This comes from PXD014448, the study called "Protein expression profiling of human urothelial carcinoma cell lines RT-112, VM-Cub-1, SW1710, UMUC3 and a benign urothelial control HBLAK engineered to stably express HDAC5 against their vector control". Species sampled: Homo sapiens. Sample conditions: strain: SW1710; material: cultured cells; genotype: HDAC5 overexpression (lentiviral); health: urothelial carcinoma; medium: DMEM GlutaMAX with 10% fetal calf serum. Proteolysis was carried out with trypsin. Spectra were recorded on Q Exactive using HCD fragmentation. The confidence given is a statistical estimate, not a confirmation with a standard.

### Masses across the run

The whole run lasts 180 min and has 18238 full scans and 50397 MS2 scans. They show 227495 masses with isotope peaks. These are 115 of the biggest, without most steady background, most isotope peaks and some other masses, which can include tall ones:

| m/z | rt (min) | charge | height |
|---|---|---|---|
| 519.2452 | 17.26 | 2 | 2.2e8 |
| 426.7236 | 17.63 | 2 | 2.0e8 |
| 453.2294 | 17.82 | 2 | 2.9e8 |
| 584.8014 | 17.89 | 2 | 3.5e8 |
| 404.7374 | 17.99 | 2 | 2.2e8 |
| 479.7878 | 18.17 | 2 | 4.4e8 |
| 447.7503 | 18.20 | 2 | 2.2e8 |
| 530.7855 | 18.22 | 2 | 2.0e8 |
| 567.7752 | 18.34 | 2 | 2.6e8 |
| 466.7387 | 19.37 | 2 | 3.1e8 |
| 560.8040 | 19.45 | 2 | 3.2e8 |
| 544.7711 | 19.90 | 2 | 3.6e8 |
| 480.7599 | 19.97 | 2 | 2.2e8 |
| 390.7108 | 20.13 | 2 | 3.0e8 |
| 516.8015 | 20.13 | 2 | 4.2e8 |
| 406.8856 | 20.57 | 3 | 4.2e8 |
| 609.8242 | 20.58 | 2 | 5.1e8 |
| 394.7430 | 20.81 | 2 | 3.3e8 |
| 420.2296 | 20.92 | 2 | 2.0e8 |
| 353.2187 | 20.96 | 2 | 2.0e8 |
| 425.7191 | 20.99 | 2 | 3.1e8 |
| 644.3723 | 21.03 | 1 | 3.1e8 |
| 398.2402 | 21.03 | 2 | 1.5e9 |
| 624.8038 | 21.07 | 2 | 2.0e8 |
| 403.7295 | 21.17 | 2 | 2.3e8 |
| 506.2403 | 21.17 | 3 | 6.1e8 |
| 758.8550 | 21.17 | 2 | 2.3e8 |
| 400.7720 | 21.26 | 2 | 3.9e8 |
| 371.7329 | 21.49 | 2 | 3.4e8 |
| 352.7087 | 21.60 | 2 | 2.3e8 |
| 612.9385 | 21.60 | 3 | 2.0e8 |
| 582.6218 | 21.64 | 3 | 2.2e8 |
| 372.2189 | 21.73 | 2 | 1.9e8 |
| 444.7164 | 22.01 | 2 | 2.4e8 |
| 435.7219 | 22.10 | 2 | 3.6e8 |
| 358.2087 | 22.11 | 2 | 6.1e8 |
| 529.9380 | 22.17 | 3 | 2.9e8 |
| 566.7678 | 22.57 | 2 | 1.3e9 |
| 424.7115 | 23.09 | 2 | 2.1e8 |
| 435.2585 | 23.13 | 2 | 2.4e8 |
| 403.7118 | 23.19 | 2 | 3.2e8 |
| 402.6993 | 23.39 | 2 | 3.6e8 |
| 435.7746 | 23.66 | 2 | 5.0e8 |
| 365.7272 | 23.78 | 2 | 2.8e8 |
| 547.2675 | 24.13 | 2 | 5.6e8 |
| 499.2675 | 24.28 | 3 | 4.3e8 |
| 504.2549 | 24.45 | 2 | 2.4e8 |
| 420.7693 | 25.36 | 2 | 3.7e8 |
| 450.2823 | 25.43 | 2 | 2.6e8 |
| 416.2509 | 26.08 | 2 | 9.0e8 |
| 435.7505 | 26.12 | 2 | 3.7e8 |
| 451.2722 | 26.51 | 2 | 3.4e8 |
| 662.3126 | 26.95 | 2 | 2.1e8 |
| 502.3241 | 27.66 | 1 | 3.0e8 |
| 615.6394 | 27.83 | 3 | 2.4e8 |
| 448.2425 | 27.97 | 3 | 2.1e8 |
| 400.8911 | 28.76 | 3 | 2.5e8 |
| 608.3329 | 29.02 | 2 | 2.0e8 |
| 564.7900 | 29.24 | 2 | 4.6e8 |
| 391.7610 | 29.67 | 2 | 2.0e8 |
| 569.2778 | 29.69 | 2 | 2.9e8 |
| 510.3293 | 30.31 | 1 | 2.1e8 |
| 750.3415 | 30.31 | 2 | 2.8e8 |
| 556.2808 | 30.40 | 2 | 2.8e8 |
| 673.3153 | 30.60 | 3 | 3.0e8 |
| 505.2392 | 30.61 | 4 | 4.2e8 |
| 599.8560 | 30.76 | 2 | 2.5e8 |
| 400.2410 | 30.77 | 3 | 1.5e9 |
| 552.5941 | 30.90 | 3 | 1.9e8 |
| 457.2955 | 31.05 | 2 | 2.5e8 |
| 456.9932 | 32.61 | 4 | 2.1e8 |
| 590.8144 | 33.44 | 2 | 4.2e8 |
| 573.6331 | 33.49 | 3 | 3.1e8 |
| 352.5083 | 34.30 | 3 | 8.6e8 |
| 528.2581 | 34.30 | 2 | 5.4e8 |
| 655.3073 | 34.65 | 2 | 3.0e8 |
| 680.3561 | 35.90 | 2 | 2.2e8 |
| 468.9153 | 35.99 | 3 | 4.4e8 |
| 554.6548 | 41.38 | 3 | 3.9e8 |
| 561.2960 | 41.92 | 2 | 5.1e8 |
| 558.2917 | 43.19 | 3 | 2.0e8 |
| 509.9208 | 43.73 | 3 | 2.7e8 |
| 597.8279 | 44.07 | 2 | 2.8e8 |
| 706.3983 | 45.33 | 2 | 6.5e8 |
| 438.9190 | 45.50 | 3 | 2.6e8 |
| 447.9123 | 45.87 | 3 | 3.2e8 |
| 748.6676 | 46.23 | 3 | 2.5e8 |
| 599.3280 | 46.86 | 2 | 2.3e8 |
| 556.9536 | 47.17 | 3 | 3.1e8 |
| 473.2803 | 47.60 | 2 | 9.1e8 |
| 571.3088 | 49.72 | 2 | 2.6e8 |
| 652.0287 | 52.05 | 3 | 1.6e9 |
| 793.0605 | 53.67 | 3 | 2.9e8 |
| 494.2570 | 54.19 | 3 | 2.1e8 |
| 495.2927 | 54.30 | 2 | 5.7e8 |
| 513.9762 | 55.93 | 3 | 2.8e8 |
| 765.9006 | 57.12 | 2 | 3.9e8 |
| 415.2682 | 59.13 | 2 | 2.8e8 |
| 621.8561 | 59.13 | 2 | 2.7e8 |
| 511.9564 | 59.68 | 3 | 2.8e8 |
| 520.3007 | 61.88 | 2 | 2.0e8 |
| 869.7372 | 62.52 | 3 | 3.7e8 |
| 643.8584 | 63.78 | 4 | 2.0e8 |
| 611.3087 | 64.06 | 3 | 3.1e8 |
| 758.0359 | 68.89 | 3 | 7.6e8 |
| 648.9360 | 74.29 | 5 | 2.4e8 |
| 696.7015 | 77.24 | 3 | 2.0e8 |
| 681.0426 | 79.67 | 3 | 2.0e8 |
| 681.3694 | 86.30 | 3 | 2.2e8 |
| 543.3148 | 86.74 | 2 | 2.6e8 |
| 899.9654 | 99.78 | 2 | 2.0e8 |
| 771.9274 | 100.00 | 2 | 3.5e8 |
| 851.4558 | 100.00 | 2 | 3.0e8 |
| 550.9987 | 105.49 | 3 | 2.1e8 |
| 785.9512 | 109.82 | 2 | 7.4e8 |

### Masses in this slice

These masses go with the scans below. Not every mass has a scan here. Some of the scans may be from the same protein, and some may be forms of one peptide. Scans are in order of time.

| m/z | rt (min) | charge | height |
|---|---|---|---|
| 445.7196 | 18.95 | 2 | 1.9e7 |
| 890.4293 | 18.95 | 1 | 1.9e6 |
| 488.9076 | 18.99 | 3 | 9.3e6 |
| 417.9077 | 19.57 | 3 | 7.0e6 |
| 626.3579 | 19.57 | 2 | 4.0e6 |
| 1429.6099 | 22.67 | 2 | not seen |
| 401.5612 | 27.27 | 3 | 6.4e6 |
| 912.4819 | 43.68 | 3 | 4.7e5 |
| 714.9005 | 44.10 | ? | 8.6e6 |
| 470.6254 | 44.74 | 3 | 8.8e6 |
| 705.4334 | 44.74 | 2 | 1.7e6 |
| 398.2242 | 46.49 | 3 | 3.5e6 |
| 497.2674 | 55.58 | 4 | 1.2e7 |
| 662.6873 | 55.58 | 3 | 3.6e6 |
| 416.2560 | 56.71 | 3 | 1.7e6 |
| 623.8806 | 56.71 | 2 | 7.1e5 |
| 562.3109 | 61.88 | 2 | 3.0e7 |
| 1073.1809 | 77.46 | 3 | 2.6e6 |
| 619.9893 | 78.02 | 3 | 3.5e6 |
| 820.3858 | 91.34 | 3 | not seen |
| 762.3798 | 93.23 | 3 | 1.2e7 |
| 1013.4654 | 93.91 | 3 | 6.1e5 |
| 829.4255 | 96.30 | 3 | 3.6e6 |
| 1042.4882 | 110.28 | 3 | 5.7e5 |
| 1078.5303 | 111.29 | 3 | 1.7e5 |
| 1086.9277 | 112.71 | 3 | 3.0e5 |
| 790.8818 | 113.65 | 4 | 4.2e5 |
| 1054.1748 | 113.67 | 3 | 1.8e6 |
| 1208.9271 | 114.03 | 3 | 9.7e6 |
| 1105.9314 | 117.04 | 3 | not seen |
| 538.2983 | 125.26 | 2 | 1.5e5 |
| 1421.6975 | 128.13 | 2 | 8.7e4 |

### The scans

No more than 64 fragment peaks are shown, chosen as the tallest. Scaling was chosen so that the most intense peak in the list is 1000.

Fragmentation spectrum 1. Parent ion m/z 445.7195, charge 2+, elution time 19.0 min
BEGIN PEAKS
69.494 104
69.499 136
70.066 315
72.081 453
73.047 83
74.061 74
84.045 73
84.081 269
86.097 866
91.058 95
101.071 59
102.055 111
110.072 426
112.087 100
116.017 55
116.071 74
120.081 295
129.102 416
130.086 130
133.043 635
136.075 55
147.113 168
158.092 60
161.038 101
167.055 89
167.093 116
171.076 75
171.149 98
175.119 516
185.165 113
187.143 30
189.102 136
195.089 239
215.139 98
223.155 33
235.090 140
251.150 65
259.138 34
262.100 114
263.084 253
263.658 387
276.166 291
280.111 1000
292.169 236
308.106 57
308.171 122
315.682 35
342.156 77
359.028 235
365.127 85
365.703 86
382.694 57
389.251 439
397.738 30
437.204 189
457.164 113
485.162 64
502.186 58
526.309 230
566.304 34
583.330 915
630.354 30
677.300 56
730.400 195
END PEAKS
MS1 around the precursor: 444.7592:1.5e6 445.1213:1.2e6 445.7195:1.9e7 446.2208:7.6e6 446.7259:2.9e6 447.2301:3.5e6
Identified fragments: 74.06 = immonium T, 86.10 = immonium L/I, 110.07 = immonium H, 112.09 = immonium R-NH3, 120.08 = immonium F, 133.04 = a1, 158.09 = y1-NH3, 167.09 = internal GH-CO, 175.12 = y1, 187.14 = internal LT-CO, 195.09 = internal GH, 215.14 = internal LT, 223.16 = internal HL-CO, 251.15 = internal HL, 259.14 = y2-NH3, 263.66 = y4^2, 276.17 = y2, 280.11 = a2, 292.17 = y5^2, 308.11 = b2, 308.17 = internal GHL, 342.16 = internal FGH, 365.13 = b3, 365.70 = y6^2, 389.25 = y3, 437.20 = prec-NH3^2, 502.19 = b4, 526.31 = y4, 566.30 = y5-NH3, 583.33 = y5, 730.40 = y6
Possible identities: {"C(cam)FGHLTR": "very high"}

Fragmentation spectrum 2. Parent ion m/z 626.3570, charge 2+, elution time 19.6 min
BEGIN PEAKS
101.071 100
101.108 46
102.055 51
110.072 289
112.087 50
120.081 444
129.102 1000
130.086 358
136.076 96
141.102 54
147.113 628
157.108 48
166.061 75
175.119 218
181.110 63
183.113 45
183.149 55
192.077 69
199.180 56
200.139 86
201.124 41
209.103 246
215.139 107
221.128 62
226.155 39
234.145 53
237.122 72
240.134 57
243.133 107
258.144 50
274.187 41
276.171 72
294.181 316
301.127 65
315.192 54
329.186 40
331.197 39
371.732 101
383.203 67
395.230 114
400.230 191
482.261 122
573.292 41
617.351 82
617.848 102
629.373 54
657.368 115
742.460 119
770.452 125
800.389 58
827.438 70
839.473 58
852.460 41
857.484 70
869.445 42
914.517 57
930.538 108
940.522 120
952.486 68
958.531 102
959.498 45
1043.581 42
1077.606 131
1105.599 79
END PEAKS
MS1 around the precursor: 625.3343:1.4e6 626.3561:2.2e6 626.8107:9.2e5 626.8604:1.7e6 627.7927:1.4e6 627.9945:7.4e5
Identified fragments: 101.11 = immonium K, 112.09 = immonium R-NH3, 120.08 = immonium F, 129.10 = y1-H2O, 130.09 = y1-NH3, 147.11 = y1, 183.11 = internal TV-H2O, 201.12 = internal TV, 240.13 = internal GTV-H2O, 258.14 = internal GTV, 276.17 = y2-H2O, 294.18 = y2, 329.19 = b6^2, 383.20 = b3-NH3, 395.23 = y3, 400.23 = b3, 482.26 = y4, 617.35 = prec-H2O^2, 617.85 = prec-NH3^2, 629.37 = a6, 657.37 = b6, 742.46 = a7, 770.45 = b7, 839.47 = b8-H2O, 857.48 = b8, 930.54 = a9, 940.52 = b9-H2O, 958.53 = b9, 1077.61 = a10, 1105.60 = b10
Possible identities: {"RKDGTVISTFK": "very high"}

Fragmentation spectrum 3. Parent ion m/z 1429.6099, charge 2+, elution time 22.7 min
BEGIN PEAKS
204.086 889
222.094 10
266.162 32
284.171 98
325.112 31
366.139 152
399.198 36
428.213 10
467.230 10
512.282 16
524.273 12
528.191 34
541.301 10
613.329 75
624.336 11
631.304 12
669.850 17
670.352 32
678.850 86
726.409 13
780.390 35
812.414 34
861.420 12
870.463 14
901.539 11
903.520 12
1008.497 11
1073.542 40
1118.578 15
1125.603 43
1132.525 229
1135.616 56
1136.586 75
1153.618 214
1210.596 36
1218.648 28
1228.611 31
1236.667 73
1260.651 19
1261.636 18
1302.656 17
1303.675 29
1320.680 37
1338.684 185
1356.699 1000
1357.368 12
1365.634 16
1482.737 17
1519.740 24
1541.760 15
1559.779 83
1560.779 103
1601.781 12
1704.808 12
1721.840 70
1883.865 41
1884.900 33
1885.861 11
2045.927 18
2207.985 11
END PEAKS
Identified fragments: 204.09 = HexNAc oxonium, 266.16 = y2-H2O, 284.17 = y2, 366.14 = HexHexNAc oxonium, 399.20 = y3, 428.21 = b4, 512.28 = y4, 524.27 = b5-NH3, 528.19 = Hex2HexNAc oxonium, 541.30 = b5, 613.33 = y5, 624.34 = b6-H2O, 678.85 = Y1^2, 726.41 = y6, 780.39 = Y2^2, 861.42 = Y3^2, 870.46 = b8, 1153.62 = Y0, 1356.70 = Y1, 1559.78 = Y2, 1560.78 = Y2 M+1, 1721.84 = Y3, 2045.93 = Y5
Possible identities: {"EAIN(HexNAc2Hex8)ITLDHK at M+2": "high"}

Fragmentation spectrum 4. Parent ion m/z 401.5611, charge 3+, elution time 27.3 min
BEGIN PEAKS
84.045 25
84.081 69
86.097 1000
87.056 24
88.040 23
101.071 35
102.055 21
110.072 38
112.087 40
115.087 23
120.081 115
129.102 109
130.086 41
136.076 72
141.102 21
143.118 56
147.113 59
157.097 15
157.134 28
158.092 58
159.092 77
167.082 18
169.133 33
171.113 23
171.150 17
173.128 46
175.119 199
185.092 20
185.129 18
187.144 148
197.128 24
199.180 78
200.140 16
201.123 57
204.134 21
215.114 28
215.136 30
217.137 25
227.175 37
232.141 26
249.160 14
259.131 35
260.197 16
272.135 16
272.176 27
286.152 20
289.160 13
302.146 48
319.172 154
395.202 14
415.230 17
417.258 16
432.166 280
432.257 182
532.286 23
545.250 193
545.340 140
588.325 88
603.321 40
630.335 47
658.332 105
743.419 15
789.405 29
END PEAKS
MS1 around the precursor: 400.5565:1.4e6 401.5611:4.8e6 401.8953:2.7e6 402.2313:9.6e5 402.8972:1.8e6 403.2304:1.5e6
Identified fragments: 86.10 = immonium L/I, 88.04 = immonium D, 112.09 = immonium R-NH3, 158.09 = y1-NH3, 173.13 = internal IS-CO, 175.12 = y1, 199.18 = internal II-CO, 201.12 = internal IS, 215.11 = y2-NH3, 227.18 = internal II, 232.14 = y2, 302.15 = y3-NH3, 319.17 = y3, 415.23 = y4-NH3, 432.17 = b3, 432.26 = y4, 545.25 = b4, 545.34 = y5, 630.34 = a5, 658.33 = b5
Possible identities: {"RC(cam)DIIIISGR": "very high"}

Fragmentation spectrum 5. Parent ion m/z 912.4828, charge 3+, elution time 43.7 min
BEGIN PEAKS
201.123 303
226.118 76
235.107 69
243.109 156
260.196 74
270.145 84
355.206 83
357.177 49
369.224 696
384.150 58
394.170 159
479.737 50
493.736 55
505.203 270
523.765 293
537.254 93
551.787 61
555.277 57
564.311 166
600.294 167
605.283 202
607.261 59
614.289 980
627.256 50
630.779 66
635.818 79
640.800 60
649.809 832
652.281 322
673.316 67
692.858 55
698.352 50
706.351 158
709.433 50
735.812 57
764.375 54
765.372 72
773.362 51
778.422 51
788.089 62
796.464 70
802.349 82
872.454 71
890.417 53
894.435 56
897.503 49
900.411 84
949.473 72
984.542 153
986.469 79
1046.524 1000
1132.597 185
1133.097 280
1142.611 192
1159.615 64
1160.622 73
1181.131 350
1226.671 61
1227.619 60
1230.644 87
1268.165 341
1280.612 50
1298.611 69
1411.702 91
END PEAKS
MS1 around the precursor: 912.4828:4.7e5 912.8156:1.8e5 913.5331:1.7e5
Identified fragments: 201.12 = b2, 270.15 = b3-H2O, 357.18 = b4-H2O, 369.22 = y3, 709.43 = y6, 796.46 = y7, 897.50 = y8, 984.54 = y9, 1132.60 = y23^2, 1133.10 = y23^2 M+1, 1142.61 = y11, 1181.13 = y24^2, 1268.17 = y26^2
Possible identities: {"TVSSPPTSPRPGSAATVSASTSNIIPPR": "high"}

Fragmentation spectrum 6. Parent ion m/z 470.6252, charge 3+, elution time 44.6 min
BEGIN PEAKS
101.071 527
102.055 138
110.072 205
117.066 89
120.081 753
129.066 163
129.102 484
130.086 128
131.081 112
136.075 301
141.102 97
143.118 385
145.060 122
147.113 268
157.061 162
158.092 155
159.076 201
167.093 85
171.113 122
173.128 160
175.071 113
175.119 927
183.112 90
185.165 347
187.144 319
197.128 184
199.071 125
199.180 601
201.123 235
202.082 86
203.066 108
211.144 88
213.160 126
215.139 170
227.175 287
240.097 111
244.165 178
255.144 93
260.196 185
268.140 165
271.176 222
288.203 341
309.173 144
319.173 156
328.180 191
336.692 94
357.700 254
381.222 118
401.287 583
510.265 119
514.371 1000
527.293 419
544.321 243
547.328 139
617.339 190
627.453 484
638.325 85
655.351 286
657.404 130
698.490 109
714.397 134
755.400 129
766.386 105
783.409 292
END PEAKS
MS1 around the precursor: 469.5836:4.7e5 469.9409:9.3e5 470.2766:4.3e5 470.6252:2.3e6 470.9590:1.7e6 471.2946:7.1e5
Identified fragments: 101.07 = a1, 102.06 = immonium E, 158.09 = y1-NH3, 175.12 = y1, 199.18 = internal LL-CO, 227.18 = internal LL, 255.14 = b4-H2O^2, 268.14 = b2-NH3, 271.18 = y2-NH3, 288.20 = y2, 319.17 = b5-H2O^2, 328.18 = b5^2, 381.22 = b3-NH3, 401.29 = y3, 510.27 = b4-NH3, 514.37 = y4, 527.29 = b4, 627.45 = y5, 638.33 = b5-NH3, 655.35 = b5, 766.39 = b6-NH3, 783.41 = b6
Possible identities: {"QRLEQQLLILR": "very high"}

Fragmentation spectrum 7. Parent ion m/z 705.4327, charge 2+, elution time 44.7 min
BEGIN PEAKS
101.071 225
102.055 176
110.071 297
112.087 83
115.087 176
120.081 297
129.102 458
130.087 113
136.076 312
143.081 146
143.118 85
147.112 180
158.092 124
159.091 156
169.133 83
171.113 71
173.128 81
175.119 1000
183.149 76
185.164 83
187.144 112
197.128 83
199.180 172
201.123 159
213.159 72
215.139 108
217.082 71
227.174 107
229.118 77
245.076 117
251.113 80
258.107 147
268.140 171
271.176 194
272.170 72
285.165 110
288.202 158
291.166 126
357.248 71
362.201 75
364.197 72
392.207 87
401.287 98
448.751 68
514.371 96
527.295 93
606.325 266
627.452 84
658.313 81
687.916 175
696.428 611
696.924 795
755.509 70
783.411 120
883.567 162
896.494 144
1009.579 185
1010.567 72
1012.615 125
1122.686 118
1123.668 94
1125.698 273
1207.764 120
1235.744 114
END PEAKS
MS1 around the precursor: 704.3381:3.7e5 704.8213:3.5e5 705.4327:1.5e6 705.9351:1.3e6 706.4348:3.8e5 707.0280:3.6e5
Same neutral mass as scan 6, in a different charge state and at about the same time. Shared peaks include that scan's b4, b6, y1, y2, y3, y4 and y5.
Identified fragments: 101.07 = a1, 102.06 = immonium E, 112.09 = immonium R-NH3, 158.09 = y1-NH3, 175.12 = y1, 199.18 = internal LL-CO, 227.17 = internal LL, 258.11 = internal EQ, 268.14 = b2-NH3, 271.18 = y2-NH3, 285.17 = b2, 288.20 = y2, 392.21 = b6^2, 401.29 = y3, 448.75 = b7^2, 514.37 = y4, 527.30 = b4, 627.45 = y5, 696.43 = prec-H2O^2, 696.92 = prec-NH3^2, 755.51 = y6, 783.41 = b6, 883.57 = y7, 896.49 = b7, 1009.58 = b8, 1012.62 = y8, 1125.70 = y9, 1235.74 = b10
Possible identities: {"QRLEQQLLILR": "very high"}

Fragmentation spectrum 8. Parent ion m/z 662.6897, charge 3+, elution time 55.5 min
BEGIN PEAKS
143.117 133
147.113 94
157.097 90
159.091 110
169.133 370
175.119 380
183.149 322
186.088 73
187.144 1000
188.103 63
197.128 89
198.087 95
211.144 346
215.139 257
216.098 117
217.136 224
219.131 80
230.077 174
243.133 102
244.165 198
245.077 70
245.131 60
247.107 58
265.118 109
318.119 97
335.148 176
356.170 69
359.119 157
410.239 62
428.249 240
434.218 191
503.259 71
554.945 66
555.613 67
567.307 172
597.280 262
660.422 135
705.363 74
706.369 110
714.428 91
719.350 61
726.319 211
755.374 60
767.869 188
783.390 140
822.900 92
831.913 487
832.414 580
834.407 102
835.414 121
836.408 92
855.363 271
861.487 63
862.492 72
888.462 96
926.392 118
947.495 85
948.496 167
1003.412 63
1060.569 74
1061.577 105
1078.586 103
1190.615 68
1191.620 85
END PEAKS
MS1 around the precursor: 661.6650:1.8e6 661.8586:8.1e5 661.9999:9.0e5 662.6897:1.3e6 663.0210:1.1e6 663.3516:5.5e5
Identified fragments: 147.11 = y1, 183.15 = a2, 211.14 = b2, 554.95 = y14^3, 567.31 = y9^2, 660.42 = y5, 783.39 = y13^2, 822.90 = y14-H2O^2, 831.91 = y14^2, 832.41 = y14^2 M+1, 888.46 = y15^2, 1078.59 = b10-H2O
Possible identities: {"LPLPGPYDSRDDFPLRK": "high"}

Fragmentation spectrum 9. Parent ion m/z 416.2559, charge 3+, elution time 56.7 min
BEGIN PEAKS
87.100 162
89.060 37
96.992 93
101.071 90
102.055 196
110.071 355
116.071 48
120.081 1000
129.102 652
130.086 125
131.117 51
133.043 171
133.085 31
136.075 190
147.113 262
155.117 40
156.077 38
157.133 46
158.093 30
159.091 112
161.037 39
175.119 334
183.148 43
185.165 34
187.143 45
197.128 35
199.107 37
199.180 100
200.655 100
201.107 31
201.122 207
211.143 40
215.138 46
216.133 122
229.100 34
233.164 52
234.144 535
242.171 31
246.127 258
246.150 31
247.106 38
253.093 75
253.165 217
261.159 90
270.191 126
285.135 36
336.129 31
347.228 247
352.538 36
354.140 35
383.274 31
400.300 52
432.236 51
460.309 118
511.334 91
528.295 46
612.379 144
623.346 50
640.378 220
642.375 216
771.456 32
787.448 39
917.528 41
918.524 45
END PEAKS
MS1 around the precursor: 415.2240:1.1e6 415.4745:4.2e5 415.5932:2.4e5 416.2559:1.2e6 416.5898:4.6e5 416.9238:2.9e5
Identified fragments: 101.07 = immonium Q, 102.06 = immonium E, 120.08 = immonium F, 129.10 = y1-H2O, 130.09 = y1-NH3, 147.11 = y1, 216.13 = y2-H2O, 234.14 = y2, 253.17 = b2-NH3, 270.19 = b2, 347.23 = y3, 383.27 = b3, 460.31 = y4, 511.33 = b4, 612.38 = a5, 623.35 = b5-NH3, 640.38 = b5, 787.45 = b6
Possible identities: {"LRLQEFLLSK": "very high"}

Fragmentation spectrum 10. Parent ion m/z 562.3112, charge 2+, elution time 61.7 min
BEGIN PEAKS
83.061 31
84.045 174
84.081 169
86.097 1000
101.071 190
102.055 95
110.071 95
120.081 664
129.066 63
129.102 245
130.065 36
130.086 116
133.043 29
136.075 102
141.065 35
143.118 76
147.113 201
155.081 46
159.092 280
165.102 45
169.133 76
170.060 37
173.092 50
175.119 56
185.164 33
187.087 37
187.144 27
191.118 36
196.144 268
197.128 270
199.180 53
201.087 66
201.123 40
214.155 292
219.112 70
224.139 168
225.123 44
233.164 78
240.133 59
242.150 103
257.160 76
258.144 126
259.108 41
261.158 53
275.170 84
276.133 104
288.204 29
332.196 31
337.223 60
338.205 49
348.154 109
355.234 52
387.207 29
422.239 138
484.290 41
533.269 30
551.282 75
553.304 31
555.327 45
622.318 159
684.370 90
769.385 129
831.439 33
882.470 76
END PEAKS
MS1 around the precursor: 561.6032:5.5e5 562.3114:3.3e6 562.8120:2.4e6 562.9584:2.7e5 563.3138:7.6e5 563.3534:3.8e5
Identified fragments: 84.05 = immonium E-H2O, 84.08 = immonium K-NH3, 86.10 = immonium L/I, 101.07 = a1, 102.06 = immonium E, 120.08 = immonium F, 129.10 = y1-H2O, 130.09 = y1-NH3, 147.11 = y1, 173.09 = internal AE-CO, 191.12 = internal FA-CO, 201.09 = internal AE, 214.16 = a2, 219.11 = internal FA, 224.14 = b2-H2O, 225.12 = b2-NH3, 233.16 = internal LF-CO, 242.15 = b2, 257.16 = y2-H2O, 258.14 = y2-NH3, 261.16 = internal LF, 275.17 = y2, 276.13 = internal FQ, 332.20 = internal LFA, 337.22 = b3-H2O, 338.21 = b3-NH3, 348.15 = internal FAE, 355.23 = b3, 422.24 = y3, 484.29 = b4-H2O, 533.27 = y4-H2O, 551.28 = y4, 553.30 = prec-H2O^2, 555.33 = b5-H2O, 622.32 = y5, 684.37 = b6-H2O, 769.39 = y6, 831.44 = b7-H2O, 882.47 = y7
Possible identities: {"QLLFAEFQK": "very high"}

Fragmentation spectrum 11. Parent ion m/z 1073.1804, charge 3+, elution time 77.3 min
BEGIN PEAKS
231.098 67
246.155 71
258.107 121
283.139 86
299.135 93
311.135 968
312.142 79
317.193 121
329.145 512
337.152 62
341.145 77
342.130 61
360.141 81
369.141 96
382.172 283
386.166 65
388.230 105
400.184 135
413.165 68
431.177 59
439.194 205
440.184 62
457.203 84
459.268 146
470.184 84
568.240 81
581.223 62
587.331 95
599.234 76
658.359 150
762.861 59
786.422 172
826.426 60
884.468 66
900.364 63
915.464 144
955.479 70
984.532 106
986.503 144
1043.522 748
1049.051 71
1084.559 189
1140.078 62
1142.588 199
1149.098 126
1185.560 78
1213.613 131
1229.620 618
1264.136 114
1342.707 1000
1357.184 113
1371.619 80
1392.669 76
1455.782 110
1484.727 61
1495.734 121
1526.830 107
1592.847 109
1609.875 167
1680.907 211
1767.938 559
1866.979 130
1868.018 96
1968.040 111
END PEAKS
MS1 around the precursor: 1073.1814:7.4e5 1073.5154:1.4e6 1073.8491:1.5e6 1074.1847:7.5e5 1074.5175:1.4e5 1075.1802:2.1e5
Identified fragments: 231.10 = internal ET, 246.16 = y2, 258.11 = internal EQ, 311.14 = b3-H2O, 317.19 = y3, 329.15 = b3, 342.13 = internal ETE-H2O, 360.14 = internal ETE, 382.17 = b4-H2O, 386.17 = internal QAGE, 388.23 = y4, 400.18 = b4, 431.18 = internal TEEA, 439.19 = b5-H2O, 440.18 = b5-NH3, 457.20 = b5, 459.27 = y5, 568.24 = b6-H2O, 587.33 = y6, 658.36 = y7, 786.42 = y8, 884.47 = y18-H2O^2, 915.46 = y9, 986.50 = y10, 1043.52 = y11, 1142.59 = y12, 1229.62 = y13, 1342.71 = y14, 1455.78 = y15, 1526.83 = y16
Possible identities: {"EAQAGETEEAETVSAM(cam)ALLSVGAEQAQAAAAR": "very low", "EAQAGETE(cam)EAETVSAMALLSVGAEQAQAAAAR": "very low", "EAQAGETEE(cam)AETVSAMALLSVGAEQAQAAAAR": "very low", "EAQAGETEEAE(cam)TVSAMALLSVGAEQAQAAAAR": "very low"}

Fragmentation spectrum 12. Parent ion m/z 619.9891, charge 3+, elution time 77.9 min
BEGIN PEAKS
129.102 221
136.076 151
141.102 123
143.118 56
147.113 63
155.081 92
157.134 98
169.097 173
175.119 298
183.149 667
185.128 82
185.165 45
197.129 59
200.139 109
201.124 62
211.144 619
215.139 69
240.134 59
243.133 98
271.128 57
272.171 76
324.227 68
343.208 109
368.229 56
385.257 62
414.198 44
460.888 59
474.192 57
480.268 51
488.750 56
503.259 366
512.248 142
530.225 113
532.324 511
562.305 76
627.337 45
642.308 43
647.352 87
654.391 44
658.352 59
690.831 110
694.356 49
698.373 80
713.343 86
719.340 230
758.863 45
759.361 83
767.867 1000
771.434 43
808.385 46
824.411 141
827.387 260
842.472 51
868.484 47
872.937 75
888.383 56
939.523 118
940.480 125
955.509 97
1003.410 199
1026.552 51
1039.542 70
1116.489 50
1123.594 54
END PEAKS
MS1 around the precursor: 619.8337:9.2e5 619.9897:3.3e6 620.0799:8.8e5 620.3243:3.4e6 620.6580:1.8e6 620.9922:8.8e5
Against scan 8, the neutral mass is about 128.10 Da lighter. The peaks in common include that scan's b2. Moved by the same mass, divided by the ion's charge: scan 8's y5 to 532.32 (y4 here), y9^2 to 503.26 (y8^2 here), y13^2 to 719.34 (y12^2 here), y14^2 to 767.87 (y13^2 here), y14^3 to 512.25 (y13^3 here).
Identified fragments: 136.08 = immonium Y, 155.08 = internal PG, 175.12 = y1, 183.15 = a2, 211.14 = b2, 324.23 = b3, 368.23 = y3-NH3, 385.26 = y3, 474.19 = internal DSRD, 503.26 = y8^2, 512.25 = y13^3, 530.23 = internal PGPYD, 532.32 = y4, 642.31 = y10^2, 647.35 = y5, 690.83 = y11^2, 719.34 = y12^2, 758.86 = y13-H2O^2, 759.36 = y13-NH3^2, 767.87 = y13^2, 824.41 = y14^2, 872.94 = y15^2, 940.48 = b9
Possible identities: {"LPLPGPYDSRDDFPLR": "very high"}

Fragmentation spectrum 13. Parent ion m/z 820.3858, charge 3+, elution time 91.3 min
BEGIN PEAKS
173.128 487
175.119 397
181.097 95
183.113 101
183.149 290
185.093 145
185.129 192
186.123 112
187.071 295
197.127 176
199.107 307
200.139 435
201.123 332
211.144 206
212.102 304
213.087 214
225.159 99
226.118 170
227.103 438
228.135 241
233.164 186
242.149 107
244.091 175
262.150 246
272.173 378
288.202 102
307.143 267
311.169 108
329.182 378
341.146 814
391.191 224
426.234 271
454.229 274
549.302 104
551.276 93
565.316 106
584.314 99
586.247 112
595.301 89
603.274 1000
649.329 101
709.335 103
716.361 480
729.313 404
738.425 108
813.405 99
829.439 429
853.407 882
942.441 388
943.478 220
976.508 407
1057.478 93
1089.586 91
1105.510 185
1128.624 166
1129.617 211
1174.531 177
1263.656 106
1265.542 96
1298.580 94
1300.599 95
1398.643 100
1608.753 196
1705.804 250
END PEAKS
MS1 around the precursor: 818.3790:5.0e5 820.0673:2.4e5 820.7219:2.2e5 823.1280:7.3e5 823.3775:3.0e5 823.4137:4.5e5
Identified fragments: 175.12 = y1, 242.15 = b2, 262.15 = y2, 391.19 = y3, 586.25 = y5-NH3, 603.27 = b5, 716.36 = y6, 829.44 = y7, 976.51 = y8, 1089.59 = y9
Possible identities: {"(cam)-LATMEDTVEYC(cam)LFLIPDESR": "very low", "LATM(cam)EDTVEYC(cam)LFLIPDESR": "very low"}

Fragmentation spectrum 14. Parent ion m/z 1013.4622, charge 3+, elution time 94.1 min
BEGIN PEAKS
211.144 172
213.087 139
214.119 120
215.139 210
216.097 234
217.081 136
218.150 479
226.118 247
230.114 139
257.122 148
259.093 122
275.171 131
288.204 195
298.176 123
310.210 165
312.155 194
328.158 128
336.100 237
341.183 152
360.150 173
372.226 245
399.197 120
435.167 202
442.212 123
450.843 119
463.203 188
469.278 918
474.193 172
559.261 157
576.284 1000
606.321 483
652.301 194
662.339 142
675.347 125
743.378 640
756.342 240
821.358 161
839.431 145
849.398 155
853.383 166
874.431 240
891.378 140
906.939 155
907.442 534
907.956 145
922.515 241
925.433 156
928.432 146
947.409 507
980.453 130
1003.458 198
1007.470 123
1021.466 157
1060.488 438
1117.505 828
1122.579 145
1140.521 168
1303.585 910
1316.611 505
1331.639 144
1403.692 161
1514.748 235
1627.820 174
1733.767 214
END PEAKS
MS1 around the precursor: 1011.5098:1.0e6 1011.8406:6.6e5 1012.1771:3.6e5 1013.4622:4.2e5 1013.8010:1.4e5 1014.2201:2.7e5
Identified fragments: 310.21 = internal VLP, 559.26 = y10^2, 606.32 = y6, 652.30 = y11^2, 675.35 = b6, 743.38 = y7, 853.38 = y15^2, 874.43 = y8, 1003.46 = y9, 1007.47 = prec-H2O^3, 1117.51 = y10, 1303.59 = y11
Possible identities: {"MYAVLPC(cam)GGIGVDSDTVWNEMHSSSAVR": "high"}

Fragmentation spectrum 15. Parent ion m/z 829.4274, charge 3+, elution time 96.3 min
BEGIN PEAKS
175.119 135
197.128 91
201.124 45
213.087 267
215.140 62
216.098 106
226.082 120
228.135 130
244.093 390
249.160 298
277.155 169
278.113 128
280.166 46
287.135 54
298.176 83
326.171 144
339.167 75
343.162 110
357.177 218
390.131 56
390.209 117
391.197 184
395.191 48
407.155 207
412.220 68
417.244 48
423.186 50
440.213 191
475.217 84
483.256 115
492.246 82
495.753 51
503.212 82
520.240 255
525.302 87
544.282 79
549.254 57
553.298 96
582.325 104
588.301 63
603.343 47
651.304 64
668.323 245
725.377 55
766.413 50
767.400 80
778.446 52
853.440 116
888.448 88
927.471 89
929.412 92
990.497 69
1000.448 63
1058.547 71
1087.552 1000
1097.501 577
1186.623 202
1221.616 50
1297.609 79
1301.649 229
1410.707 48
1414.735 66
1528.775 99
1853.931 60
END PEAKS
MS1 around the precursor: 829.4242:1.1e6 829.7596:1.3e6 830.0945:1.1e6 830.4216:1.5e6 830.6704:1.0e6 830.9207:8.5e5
Identified fragments: 175.12 = y1, 197.13 = internal VP, 213.09 = internal PD, 216.10 = internal NE-CO, 226.08 = internal NE-H2O, 228.14 = internal IN, 244.09 = internal NE, 249.16 = a2, 277.16 = b2, 278.11 = internal YN, 287.14 = y2-NH3, 326.17 = internal IPD, 339.17 = internal NEI-H2O, 343.16 = internal DIN, 357.18 = internal NEI, 391.20 = b3, 407.16 = internal YNE, 417.24 = y3, 440.21 = internal PDIN, 492.25 = a4, 495.75 = y8^2, 503.21 = b4-NH3, 520.24 = b4, 544.28 = y9^2, 553.30 = internal PDINL, 603.34 = y5, 668.32 = internal PDINLD, 766.41 = y6, 853.44 = y7, 927.47 = y16^2, 990.50 = y8, 1087.55 = y9, 1186.62 = y10, 1301.65 = y11, 1414.74 = y12, 1528.78 = y13, 1853.93 = y16
Possible identities: {"IYNEIPDINLDVPHSYSVLER": "very high"}

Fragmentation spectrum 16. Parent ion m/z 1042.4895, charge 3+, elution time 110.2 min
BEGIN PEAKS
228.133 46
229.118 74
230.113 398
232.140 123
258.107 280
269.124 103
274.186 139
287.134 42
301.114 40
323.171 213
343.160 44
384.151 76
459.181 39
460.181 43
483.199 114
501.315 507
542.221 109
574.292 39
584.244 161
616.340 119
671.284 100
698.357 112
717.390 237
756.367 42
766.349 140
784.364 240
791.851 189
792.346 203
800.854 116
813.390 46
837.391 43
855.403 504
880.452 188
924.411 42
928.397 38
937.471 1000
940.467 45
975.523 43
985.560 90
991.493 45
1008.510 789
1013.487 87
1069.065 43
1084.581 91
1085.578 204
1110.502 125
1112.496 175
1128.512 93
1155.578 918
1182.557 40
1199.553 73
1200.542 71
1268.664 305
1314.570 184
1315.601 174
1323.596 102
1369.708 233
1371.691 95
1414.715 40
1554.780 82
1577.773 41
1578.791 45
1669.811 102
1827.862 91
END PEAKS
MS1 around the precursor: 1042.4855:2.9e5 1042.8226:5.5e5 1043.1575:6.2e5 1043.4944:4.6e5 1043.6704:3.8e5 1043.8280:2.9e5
Identified fragments: 228.13 = internal NL, 230.11 = a2, 258.11 = b2, 269.12 = internal GQT-H2O, 274.19 = y2, 287.13 = internal GQT, 301.11 = internal DGQ, 323.17 = internal PPQ, 343.16 = internal DNL, 460.18 = internal WSAD, 483.20 = internal PPQC(cam), 501.32 = y4, 584.24 = internal PPQC(cam)T, 616.34 = y5, 671.28 = internal PPQC(cam)TS, 717.39 = y6, 880.45 = y7, 937.47 = y8, 991.49 = y9-NH3, 1008.51 = y9, 1112.50 = b10, 1155.58 = y10, 1268.66 = y11, 1369.71 = y12, 1554.78 = y14, 1669.81 = y15, 1827.86 = y17
Possible identities: {"(cam)-AEPPQC(cam)TSLAWSADGQTLFAGYTDNLVR": "moderate"}

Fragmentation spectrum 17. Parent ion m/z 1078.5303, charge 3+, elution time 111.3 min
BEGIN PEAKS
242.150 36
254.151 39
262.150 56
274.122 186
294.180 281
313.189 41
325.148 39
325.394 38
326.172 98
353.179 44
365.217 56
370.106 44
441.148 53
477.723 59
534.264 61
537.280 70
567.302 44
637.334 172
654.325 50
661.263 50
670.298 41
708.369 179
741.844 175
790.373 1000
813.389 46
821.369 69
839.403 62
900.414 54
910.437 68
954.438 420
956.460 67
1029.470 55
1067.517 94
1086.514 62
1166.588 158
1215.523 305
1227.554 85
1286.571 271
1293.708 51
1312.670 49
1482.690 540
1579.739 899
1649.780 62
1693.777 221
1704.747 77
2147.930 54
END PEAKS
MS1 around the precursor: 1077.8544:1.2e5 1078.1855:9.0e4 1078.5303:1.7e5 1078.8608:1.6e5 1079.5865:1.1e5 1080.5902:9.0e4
Identified fragments: 262.15 = y2, 274.12 = b2, 294.18 = internal PPV, 313.19 = internal VVN, 325.15 = y5-NH3^2, 365.22 = internal PPVA, 537.28 = y4, 567.30 = b5, 654.33 = b6, 741.84 = y13^2, 790.37 = y14^2, 813.39 = y6, 839.40 = b8, 900.41 = y7, 910.44 = b9, 1029.47 = y8, 1215.52 = y10, 1227.55 = b12, 1286.57 = y11, 1482.69 = y13, 1579.74 = y14, 1693.78 = y15
Possible identities: {"LC(cam)PPVSGQAAMDIVVNPPVAGEESFEQFSR at M+2": "very high"}

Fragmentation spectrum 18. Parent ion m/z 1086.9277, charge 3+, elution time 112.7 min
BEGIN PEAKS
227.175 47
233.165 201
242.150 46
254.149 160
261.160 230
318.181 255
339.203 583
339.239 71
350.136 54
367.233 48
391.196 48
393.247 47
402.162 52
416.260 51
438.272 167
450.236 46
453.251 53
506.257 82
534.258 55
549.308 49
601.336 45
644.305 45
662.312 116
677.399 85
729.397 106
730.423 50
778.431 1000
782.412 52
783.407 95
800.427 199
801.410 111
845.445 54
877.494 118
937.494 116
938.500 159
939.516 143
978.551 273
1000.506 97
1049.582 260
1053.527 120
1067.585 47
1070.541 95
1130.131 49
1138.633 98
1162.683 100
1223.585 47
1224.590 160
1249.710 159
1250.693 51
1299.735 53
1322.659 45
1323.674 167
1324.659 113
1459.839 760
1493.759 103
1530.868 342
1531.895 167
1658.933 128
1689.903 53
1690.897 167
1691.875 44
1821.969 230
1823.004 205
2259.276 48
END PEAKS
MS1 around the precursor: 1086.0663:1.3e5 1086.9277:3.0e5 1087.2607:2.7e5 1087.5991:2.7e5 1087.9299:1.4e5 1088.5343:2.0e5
Identified fragments: 233.17 = a2, 242.15 = internal LQ, 261.16 = b2, 339.20 = internal QPL, 350.14 = internal FSD, 391.20 = internal QVY, 402.16 = internal SDAQ, 416.26 = y4, 438.27 = internal PLQV, 506.26 = a5, 534.26 = b5, 601.34 = internal PLQVY, 644.31 = b6-H2O, 662.31 = b6, 677.40 = internal PLQPLQ, 729.40 = internal PLQVYQ, 730.42 = y14^2, 778.43 = y7, 877.49 = y8, 978.55 = y9, 1000.51 = b9, 1049.58 = y10, 1130.13 = y21^2, 1162.68 = y11, 1249.71 = y12, 1250.69 = y23^2, 1459.84 = y14, 1530.87 = y15, 1658.93 = y16, 1821.97 = y17, 2259.28 = y21
Possible identities: {"LFSDAQPLQPLQVYQAPLSLATVPHQALGR": "very high"}

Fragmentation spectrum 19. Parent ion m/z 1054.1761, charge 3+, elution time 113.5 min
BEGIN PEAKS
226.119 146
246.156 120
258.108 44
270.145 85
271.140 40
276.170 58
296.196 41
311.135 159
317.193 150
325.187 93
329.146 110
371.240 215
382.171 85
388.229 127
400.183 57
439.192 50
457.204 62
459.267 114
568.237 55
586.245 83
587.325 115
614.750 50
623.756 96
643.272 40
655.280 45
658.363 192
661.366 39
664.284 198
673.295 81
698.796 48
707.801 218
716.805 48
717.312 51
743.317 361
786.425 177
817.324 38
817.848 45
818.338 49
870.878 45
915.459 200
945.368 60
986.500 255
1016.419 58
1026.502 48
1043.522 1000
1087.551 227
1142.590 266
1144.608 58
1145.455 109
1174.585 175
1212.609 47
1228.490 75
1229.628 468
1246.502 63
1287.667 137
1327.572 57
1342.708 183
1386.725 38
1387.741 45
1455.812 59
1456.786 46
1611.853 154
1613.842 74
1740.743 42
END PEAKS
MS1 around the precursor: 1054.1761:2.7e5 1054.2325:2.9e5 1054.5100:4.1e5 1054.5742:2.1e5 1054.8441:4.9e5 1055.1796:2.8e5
Identified fragments: 246.16 = y2, 258.11 = internal EQ, 271.14 = internal AQA, 311.14 = b3-H2O, 317.19 = y3, 329.15 = b3, 382.17 = b4-H2O, 388.23 = y4, 400.18 = b4, 439.19 = b5-H2O, 457.20 = b5, 459.27 = y5, 568.24 = b6-H2O, 586.25 = b6, 587.33 = y6, 658.36 = y7, 786.43 = y8, 915.46 = y9, 945.37 = b9, 986.50 = y10, 1016.42 = b10, 1026.50 = y11-NH3, 1043.52 = y11, 1142.59 = y12, 1145.46 = b11, 1228.49 = b12-H2O, 1229.63 = y13, 1246.50 = b12, 1327.57 = b13-H2O, 1342.71 = y14
Possible identities: {"EAQAGETEEAETVSAMALLSVGAEQAQAAAAR": "very high"}

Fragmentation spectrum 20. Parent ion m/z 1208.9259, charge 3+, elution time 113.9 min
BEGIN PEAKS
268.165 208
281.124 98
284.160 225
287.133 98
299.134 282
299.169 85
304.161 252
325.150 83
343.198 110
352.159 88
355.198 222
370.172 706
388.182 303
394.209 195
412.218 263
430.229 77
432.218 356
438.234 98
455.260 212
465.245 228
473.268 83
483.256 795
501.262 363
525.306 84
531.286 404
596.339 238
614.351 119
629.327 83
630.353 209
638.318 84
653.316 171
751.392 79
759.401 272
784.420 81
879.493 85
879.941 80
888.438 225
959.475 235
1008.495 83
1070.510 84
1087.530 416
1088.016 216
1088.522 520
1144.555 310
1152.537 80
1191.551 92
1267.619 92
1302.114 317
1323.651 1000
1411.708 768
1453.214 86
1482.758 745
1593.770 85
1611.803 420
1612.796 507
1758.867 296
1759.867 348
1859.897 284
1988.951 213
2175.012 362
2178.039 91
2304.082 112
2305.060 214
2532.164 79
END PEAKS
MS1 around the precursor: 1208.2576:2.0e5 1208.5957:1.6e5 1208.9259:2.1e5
Identified fragments: none made
Possible identities: unknown

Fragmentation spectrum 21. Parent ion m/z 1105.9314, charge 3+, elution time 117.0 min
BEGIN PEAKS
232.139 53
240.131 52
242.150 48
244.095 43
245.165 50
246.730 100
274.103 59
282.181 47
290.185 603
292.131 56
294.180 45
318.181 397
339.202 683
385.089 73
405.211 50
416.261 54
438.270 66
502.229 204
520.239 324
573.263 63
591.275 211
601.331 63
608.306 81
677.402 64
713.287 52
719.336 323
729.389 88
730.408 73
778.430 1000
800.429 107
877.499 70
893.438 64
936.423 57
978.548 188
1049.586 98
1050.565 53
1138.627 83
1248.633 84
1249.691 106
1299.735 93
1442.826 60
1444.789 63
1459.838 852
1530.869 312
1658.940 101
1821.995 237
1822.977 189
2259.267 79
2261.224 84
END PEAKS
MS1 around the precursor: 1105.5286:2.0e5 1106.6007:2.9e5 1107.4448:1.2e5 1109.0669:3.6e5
Against scan 18, the neutral mass is about 57.01 Da heavier. The peaks in common include that scan's y9, y10, y12, y14, y15, y16, y17 and y21. Moved by the same mass: that scan's b5 to 591.28, b6 to 719.34.
Identified fragments: 232.14 = y2, 242.15 = internal LQ, 274.10 = internal SDA, 282.18 = internal APL, 290.19 = a2, 292.13 = internal YQ, 318.18 = b2, 339.20 = internal QPL, 405.21 = b3, 416.26 = y4, 438.27 = internal PLQV, 502.23 = b4-H2O, 520.24 = b4, 573.26 = b5-H2O, 591.28 = b5, 601.33 = internal PLQVY, 677.40 = internal PLQPLQ, 719.34 = b6, 729.39 = internal PLQVYQ, 778.43 = y7, 877.50 = y8, 978.55 = y9, 1049.59 = y10, 1249.69 = y12, 1442.83 = y14-NH3, 1459.84 = y14, 1530.87 = y15, 1658.94 = y16, 1822.00 = y17, 2259.27 = y21
Possible identities: {"(cam)-LFSDAQPLQPLQVYQAPLSLATVPHQALGR": "moderate"}

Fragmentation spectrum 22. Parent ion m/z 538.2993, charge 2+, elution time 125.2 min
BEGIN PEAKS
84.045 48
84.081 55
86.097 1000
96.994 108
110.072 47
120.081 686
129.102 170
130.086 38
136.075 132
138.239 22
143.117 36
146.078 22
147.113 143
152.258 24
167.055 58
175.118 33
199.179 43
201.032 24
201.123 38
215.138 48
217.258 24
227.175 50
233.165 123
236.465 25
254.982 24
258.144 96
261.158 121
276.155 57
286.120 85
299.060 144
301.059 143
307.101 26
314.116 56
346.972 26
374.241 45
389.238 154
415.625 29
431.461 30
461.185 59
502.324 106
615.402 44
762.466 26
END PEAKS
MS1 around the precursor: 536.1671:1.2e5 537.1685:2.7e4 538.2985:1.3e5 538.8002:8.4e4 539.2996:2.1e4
Identified fragments: 84.05 = immonium E-H2O, 84.08 = immonium K-NH3, 86.10 = immonium L/I, 120.08 = immonium F, 129.10 = y1-H2O, 130.09 = y1-NH3, 147.11 = y1, 199.18 = internal LI-CO, 201.03 = b2, 227.18 = internal LI, 233.17 = internal IF-CO, 258.14 = y2-H2O, 261.16 = internal IF, 276.16 = y2, 286.12 = a3, 314.12 = b3, 374.24 = internal IFL, 389.24 = y3, 461.19 = b4, 502.32 = y4, 615.40 = y5, 762.47 = y6
Possible identities: {"C(pyrocam)GIFLILEK": "moderate"}

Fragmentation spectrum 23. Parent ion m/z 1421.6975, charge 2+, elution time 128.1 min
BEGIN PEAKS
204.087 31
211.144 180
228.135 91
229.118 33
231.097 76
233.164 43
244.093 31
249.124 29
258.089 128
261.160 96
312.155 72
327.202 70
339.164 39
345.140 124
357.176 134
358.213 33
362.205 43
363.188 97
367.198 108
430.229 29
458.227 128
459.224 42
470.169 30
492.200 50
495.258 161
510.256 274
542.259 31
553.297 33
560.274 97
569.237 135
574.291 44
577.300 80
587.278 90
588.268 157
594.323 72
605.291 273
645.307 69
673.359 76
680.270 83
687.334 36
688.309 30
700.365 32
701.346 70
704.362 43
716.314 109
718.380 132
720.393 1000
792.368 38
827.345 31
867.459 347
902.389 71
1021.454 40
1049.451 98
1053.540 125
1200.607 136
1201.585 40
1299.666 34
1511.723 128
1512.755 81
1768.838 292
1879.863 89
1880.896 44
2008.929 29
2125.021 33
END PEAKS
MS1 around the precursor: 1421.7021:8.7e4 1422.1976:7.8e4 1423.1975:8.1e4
Identified fragments: 211.14 = internal PI, 228.14 = internal NI, 229.12 = internal VE, 231.10 = internal TE, 233.16 = a2, 244.09 = internal EN, 249.12 = internal FT, 258.09 = internal PC(cam), 261.16 = b2, 312.16 = internal PDV, 327.20 = internal NIV, 339.16 = internal ENI-H2O, 345.14 = internal TEN, 357.18 = internal ENI, 358.21 = internal FPI, 362.21 = b3, 363.19 = y3, 458.23 = internal TENI, 459.22 = internal PDVF, 470.17 = internal PC(cam)PD, 510.26 = y4, 569.24 = internal PC(cam)PDV, 574.29 = internal PIFSE, 577.30 = a5, 587.28 = b5-H2O, 588.27 = b5-NH3, 605.29 = b5, 645.31 = internal PDVFW, 700.37 = b6-H2O, 701.35 = b6-NH3, 718.38 = b6, 720.39 = y6, 792.37 = internal PDVFWF, 867.46 = y7, 1053.54 = y8, 1200.61 = y9, 1299.67 = y10, 1768.84 = y14, 1879.86 = y15-NH3, 2008.93 = y16-NH3, 2125.02 = y17
Possible identities: {"IFTENIVEQPC(cam)PDVFWFPIFSEK": "very high"}

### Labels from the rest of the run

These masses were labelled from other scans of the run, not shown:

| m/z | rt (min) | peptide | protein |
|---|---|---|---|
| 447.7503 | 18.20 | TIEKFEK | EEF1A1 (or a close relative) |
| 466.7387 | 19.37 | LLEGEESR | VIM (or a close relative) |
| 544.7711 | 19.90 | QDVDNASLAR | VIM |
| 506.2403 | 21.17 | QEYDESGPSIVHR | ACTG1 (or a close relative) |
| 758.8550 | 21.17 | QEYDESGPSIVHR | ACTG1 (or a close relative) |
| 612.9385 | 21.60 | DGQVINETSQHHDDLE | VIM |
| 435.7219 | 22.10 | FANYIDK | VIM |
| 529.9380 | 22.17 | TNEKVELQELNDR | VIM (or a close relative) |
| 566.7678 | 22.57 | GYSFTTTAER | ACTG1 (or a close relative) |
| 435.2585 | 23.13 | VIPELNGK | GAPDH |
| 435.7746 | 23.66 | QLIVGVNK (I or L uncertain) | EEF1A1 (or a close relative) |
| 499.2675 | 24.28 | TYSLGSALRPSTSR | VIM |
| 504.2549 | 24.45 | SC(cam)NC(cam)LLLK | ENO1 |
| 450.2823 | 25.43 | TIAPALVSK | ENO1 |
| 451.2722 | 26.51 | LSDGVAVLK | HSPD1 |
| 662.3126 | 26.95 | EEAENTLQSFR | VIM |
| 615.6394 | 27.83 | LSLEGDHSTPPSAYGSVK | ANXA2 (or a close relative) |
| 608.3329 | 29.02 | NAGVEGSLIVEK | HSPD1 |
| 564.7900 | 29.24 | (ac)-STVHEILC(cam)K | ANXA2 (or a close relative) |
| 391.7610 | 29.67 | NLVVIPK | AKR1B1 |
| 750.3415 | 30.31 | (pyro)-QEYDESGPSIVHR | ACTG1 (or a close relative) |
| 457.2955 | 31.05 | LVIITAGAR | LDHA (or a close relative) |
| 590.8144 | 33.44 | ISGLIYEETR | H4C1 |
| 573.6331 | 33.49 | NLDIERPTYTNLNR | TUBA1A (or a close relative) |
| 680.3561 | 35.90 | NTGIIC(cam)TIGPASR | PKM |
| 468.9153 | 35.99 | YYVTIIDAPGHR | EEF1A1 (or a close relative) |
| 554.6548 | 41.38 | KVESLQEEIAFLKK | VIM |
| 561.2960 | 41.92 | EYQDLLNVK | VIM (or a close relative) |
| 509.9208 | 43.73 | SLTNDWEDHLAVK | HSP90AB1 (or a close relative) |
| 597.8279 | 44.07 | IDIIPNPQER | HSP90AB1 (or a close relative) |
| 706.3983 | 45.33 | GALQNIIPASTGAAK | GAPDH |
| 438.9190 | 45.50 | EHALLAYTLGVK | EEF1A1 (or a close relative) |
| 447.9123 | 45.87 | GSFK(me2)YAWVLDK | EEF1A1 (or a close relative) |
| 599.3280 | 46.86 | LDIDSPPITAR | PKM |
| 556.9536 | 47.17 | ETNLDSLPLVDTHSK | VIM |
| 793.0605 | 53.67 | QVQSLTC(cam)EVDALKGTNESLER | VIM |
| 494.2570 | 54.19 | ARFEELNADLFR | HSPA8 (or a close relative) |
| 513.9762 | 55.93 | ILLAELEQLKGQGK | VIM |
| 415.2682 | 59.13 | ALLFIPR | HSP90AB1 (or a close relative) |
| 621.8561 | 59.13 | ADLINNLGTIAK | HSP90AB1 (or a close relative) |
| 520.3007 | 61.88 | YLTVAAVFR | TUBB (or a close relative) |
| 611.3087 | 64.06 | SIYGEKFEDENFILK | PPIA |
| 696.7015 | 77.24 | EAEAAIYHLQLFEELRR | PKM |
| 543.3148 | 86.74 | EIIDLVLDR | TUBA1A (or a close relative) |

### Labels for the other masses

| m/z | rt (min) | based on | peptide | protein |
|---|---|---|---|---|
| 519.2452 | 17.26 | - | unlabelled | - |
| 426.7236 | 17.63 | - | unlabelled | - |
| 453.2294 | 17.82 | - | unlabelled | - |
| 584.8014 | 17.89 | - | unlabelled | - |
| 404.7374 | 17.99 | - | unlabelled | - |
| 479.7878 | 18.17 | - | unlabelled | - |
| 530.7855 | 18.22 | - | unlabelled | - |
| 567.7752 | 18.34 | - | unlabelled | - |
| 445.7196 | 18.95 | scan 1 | C(cam)FGHLTR | HDAC5 |
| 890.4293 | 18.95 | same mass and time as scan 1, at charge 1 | C(cam)FGHLTR | HDAC5 |
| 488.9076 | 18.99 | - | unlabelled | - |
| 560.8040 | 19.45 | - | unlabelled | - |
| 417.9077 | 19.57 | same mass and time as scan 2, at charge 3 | RKDGTVISTFK | HDAC5 |
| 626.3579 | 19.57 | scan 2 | RKDGTVISTFK | HDAC5 |
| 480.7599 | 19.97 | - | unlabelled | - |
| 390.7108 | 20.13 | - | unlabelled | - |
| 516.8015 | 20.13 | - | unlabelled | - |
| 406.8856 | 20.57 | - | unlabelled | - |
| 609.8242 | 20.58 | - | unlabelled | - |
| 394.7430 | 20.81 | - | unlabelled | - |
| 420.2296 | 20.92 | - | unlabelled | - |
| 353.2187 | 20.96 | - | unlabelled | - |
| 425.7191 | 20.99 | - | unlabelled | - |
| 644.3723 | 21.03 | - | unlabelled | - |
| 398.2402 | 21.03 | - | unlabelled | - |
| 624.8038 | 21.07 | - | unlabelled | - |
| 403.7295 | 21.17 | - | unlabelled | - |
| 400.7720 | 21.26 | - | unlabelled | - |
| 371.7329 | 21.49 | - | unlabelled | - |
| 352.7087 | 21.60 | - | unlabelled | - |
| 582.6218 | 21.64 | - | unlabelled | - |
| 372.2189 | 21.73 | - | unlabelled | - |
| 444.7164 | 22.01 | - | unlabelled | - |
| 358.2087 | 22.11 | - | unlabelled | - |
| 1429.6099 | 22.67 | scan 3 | EAIN(HexNAc2Hex8)ITLDHK at M+2 | PLOD2 |
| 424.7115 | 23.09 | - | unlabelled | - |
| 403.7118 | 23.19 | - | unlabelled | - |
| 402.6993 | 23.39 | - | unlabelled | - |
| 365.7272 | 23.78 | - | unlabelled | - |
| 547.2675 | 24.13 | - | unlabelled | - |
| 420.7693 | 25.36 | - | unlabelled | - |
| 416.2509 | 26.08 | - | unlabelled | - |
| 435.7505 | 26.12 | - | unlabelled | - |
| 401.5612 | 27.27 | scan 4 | RC(cam)DIIIISGR | HDLBP |
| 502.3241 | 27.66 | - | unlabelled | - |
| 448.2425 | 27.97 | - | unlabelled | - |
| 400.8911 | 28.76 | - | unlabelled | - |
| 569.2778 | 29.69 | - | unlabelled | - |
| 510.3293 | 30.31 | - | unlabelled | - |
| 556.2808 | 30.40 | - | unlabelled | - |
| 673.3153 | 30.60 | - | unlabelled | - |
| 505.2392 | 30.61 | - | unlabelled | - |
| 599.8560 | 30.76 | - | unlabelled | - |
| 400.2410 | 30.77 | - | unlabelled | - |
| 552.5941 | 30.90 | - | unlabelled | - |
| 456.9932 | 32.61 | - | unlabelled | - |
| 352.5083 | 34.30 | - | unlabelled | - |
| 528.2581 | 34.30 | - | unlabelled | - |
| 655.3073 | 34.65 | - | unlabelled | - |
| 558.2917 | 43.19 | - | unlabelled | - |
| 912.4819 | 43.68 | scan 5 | TVSSPPTSPRPGSAATVSASTSNIIPPR | SRP72 |
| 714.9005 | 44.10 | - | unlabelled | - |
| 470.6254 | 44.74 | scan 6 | QRLEQQLLILR | HDAC5 |
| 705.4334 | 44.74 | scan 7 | QRLEQQLLILR | HDAC5 |
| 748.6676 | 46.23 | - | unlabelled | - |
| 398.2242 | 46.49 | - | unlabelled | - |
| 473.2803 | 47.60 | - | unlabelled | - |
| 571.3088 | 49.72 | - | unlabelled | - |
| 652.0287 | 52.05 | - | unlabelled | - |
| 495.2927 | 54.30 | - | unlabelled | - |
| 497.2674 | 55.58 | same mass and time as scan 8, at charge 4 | LPLPGPYDSRDDFPLRK | HDAC5 |
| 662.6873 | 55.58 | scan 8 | LPLPGPYDSRDDFPLRK | HDAC5 |
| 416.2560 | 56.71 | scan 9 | LRLQEFLLSK | HDAC5 |
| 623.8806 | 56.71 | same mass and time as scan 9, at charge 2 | LRLQEFLLSK | HDAC5 |
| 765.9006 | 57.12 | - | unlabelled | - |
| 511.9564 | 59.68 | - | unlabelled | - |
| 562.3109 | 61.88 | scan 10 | QLLFAEFQK | HDAC5 |
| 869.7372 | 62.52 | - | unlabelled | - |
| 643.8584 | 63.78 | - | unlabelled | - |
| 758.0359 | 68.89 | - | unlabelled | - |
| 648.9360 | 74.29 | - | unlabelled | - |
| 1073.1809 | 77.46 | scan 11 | EAQAGETEEAETVSAM(cam)ALLSVGAEQAQAAAAR (only a guess) | HDAC5, if the peptide is right |
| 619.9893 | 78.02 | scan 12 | LPLPGPYDSRDDFPLR | HDAC5 |
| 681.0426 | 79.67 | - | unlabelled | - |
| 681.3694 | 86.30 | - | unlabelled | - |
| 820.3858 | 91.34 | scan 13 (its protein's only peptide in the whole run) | (cam)-LATMEDTVEYC(cam)LFLIPDESR (only a guess) | ECD, if the peptide is right (rests on one peptide) |
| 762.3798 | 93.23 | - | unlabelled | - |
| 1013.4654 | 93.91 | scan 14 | MYAVLPC(cam)GGIGVDSDTVWNEMHSSSAVR | HDAC5 |
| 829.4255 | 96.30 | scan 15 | IYNEIPDINLDVPHSYSVLER | PDCD4 |
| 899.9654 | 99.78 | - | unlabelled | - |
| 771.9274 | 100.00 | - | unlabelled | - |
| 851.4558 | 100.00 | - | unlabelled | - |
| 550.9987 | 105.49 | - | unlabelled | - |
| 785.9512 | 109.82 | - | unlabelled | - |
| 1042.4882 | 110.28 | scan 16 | (cam)-AEPPQC(cam)TSLAWSADGQTLFAGYTDNLVR (uncertain) | RACK1, if the peptide is right |
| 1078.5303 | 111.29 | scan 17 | LC(cam)PPVSGQAAMDIVVNPPVAGEESFEQFSR at M+2 | GPT2 |
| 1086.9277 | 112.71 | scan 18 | LFSDAQPLQPLQVYQAPLSLATVPHQALGR | HDAC5 |
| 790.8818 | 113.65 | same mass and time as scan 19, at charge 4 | EAQAGETEEAETVSAMALLSVGAEQAQAAAAR | HDAC5 |
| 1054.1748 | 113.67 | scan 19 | EAQAGETEEAETVSAMALLSVGAEQAQAAAAR | HDAC5 |
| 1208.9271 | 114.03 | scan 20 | unlabelled | - |
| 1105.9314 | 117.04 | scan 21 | (cam)-LFSDAQPLQPLQVYQAPLSLATVPHQALGR (uncertain) | HDAC5, if the peptide is right |
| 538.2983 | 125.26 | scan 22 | C(pyrocam)GIFLILEK (uncertain) | PCID2, if the peptide is right |
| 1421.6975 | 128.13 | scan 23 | IFTENIVEQPC(cam)PDVFWFPIFSEK | PLOD2 |

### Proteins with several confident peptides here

- Scans 1, 2, 6, 7, 8, 9, 10, 12, 14, 18 and 19: 10 peptides of Histone deacetylase 5 (HDAC5, Q9UQL6). These scans cover residues 92-100, 158-168, 185-194, 240-256, 284-294, 629-658, 775-802, 982-988 and 1074-1105 of its 1122 residues. Scans 11 and 21 may belong here too.
- Scans 3 and 23: 2 peptides of Procollagen-lysine,2-oxoglutarate 5-dioxygenase 2 (PLOD2, O00469). These scans cover residues 206-215 and 552-574 of its 737 residues.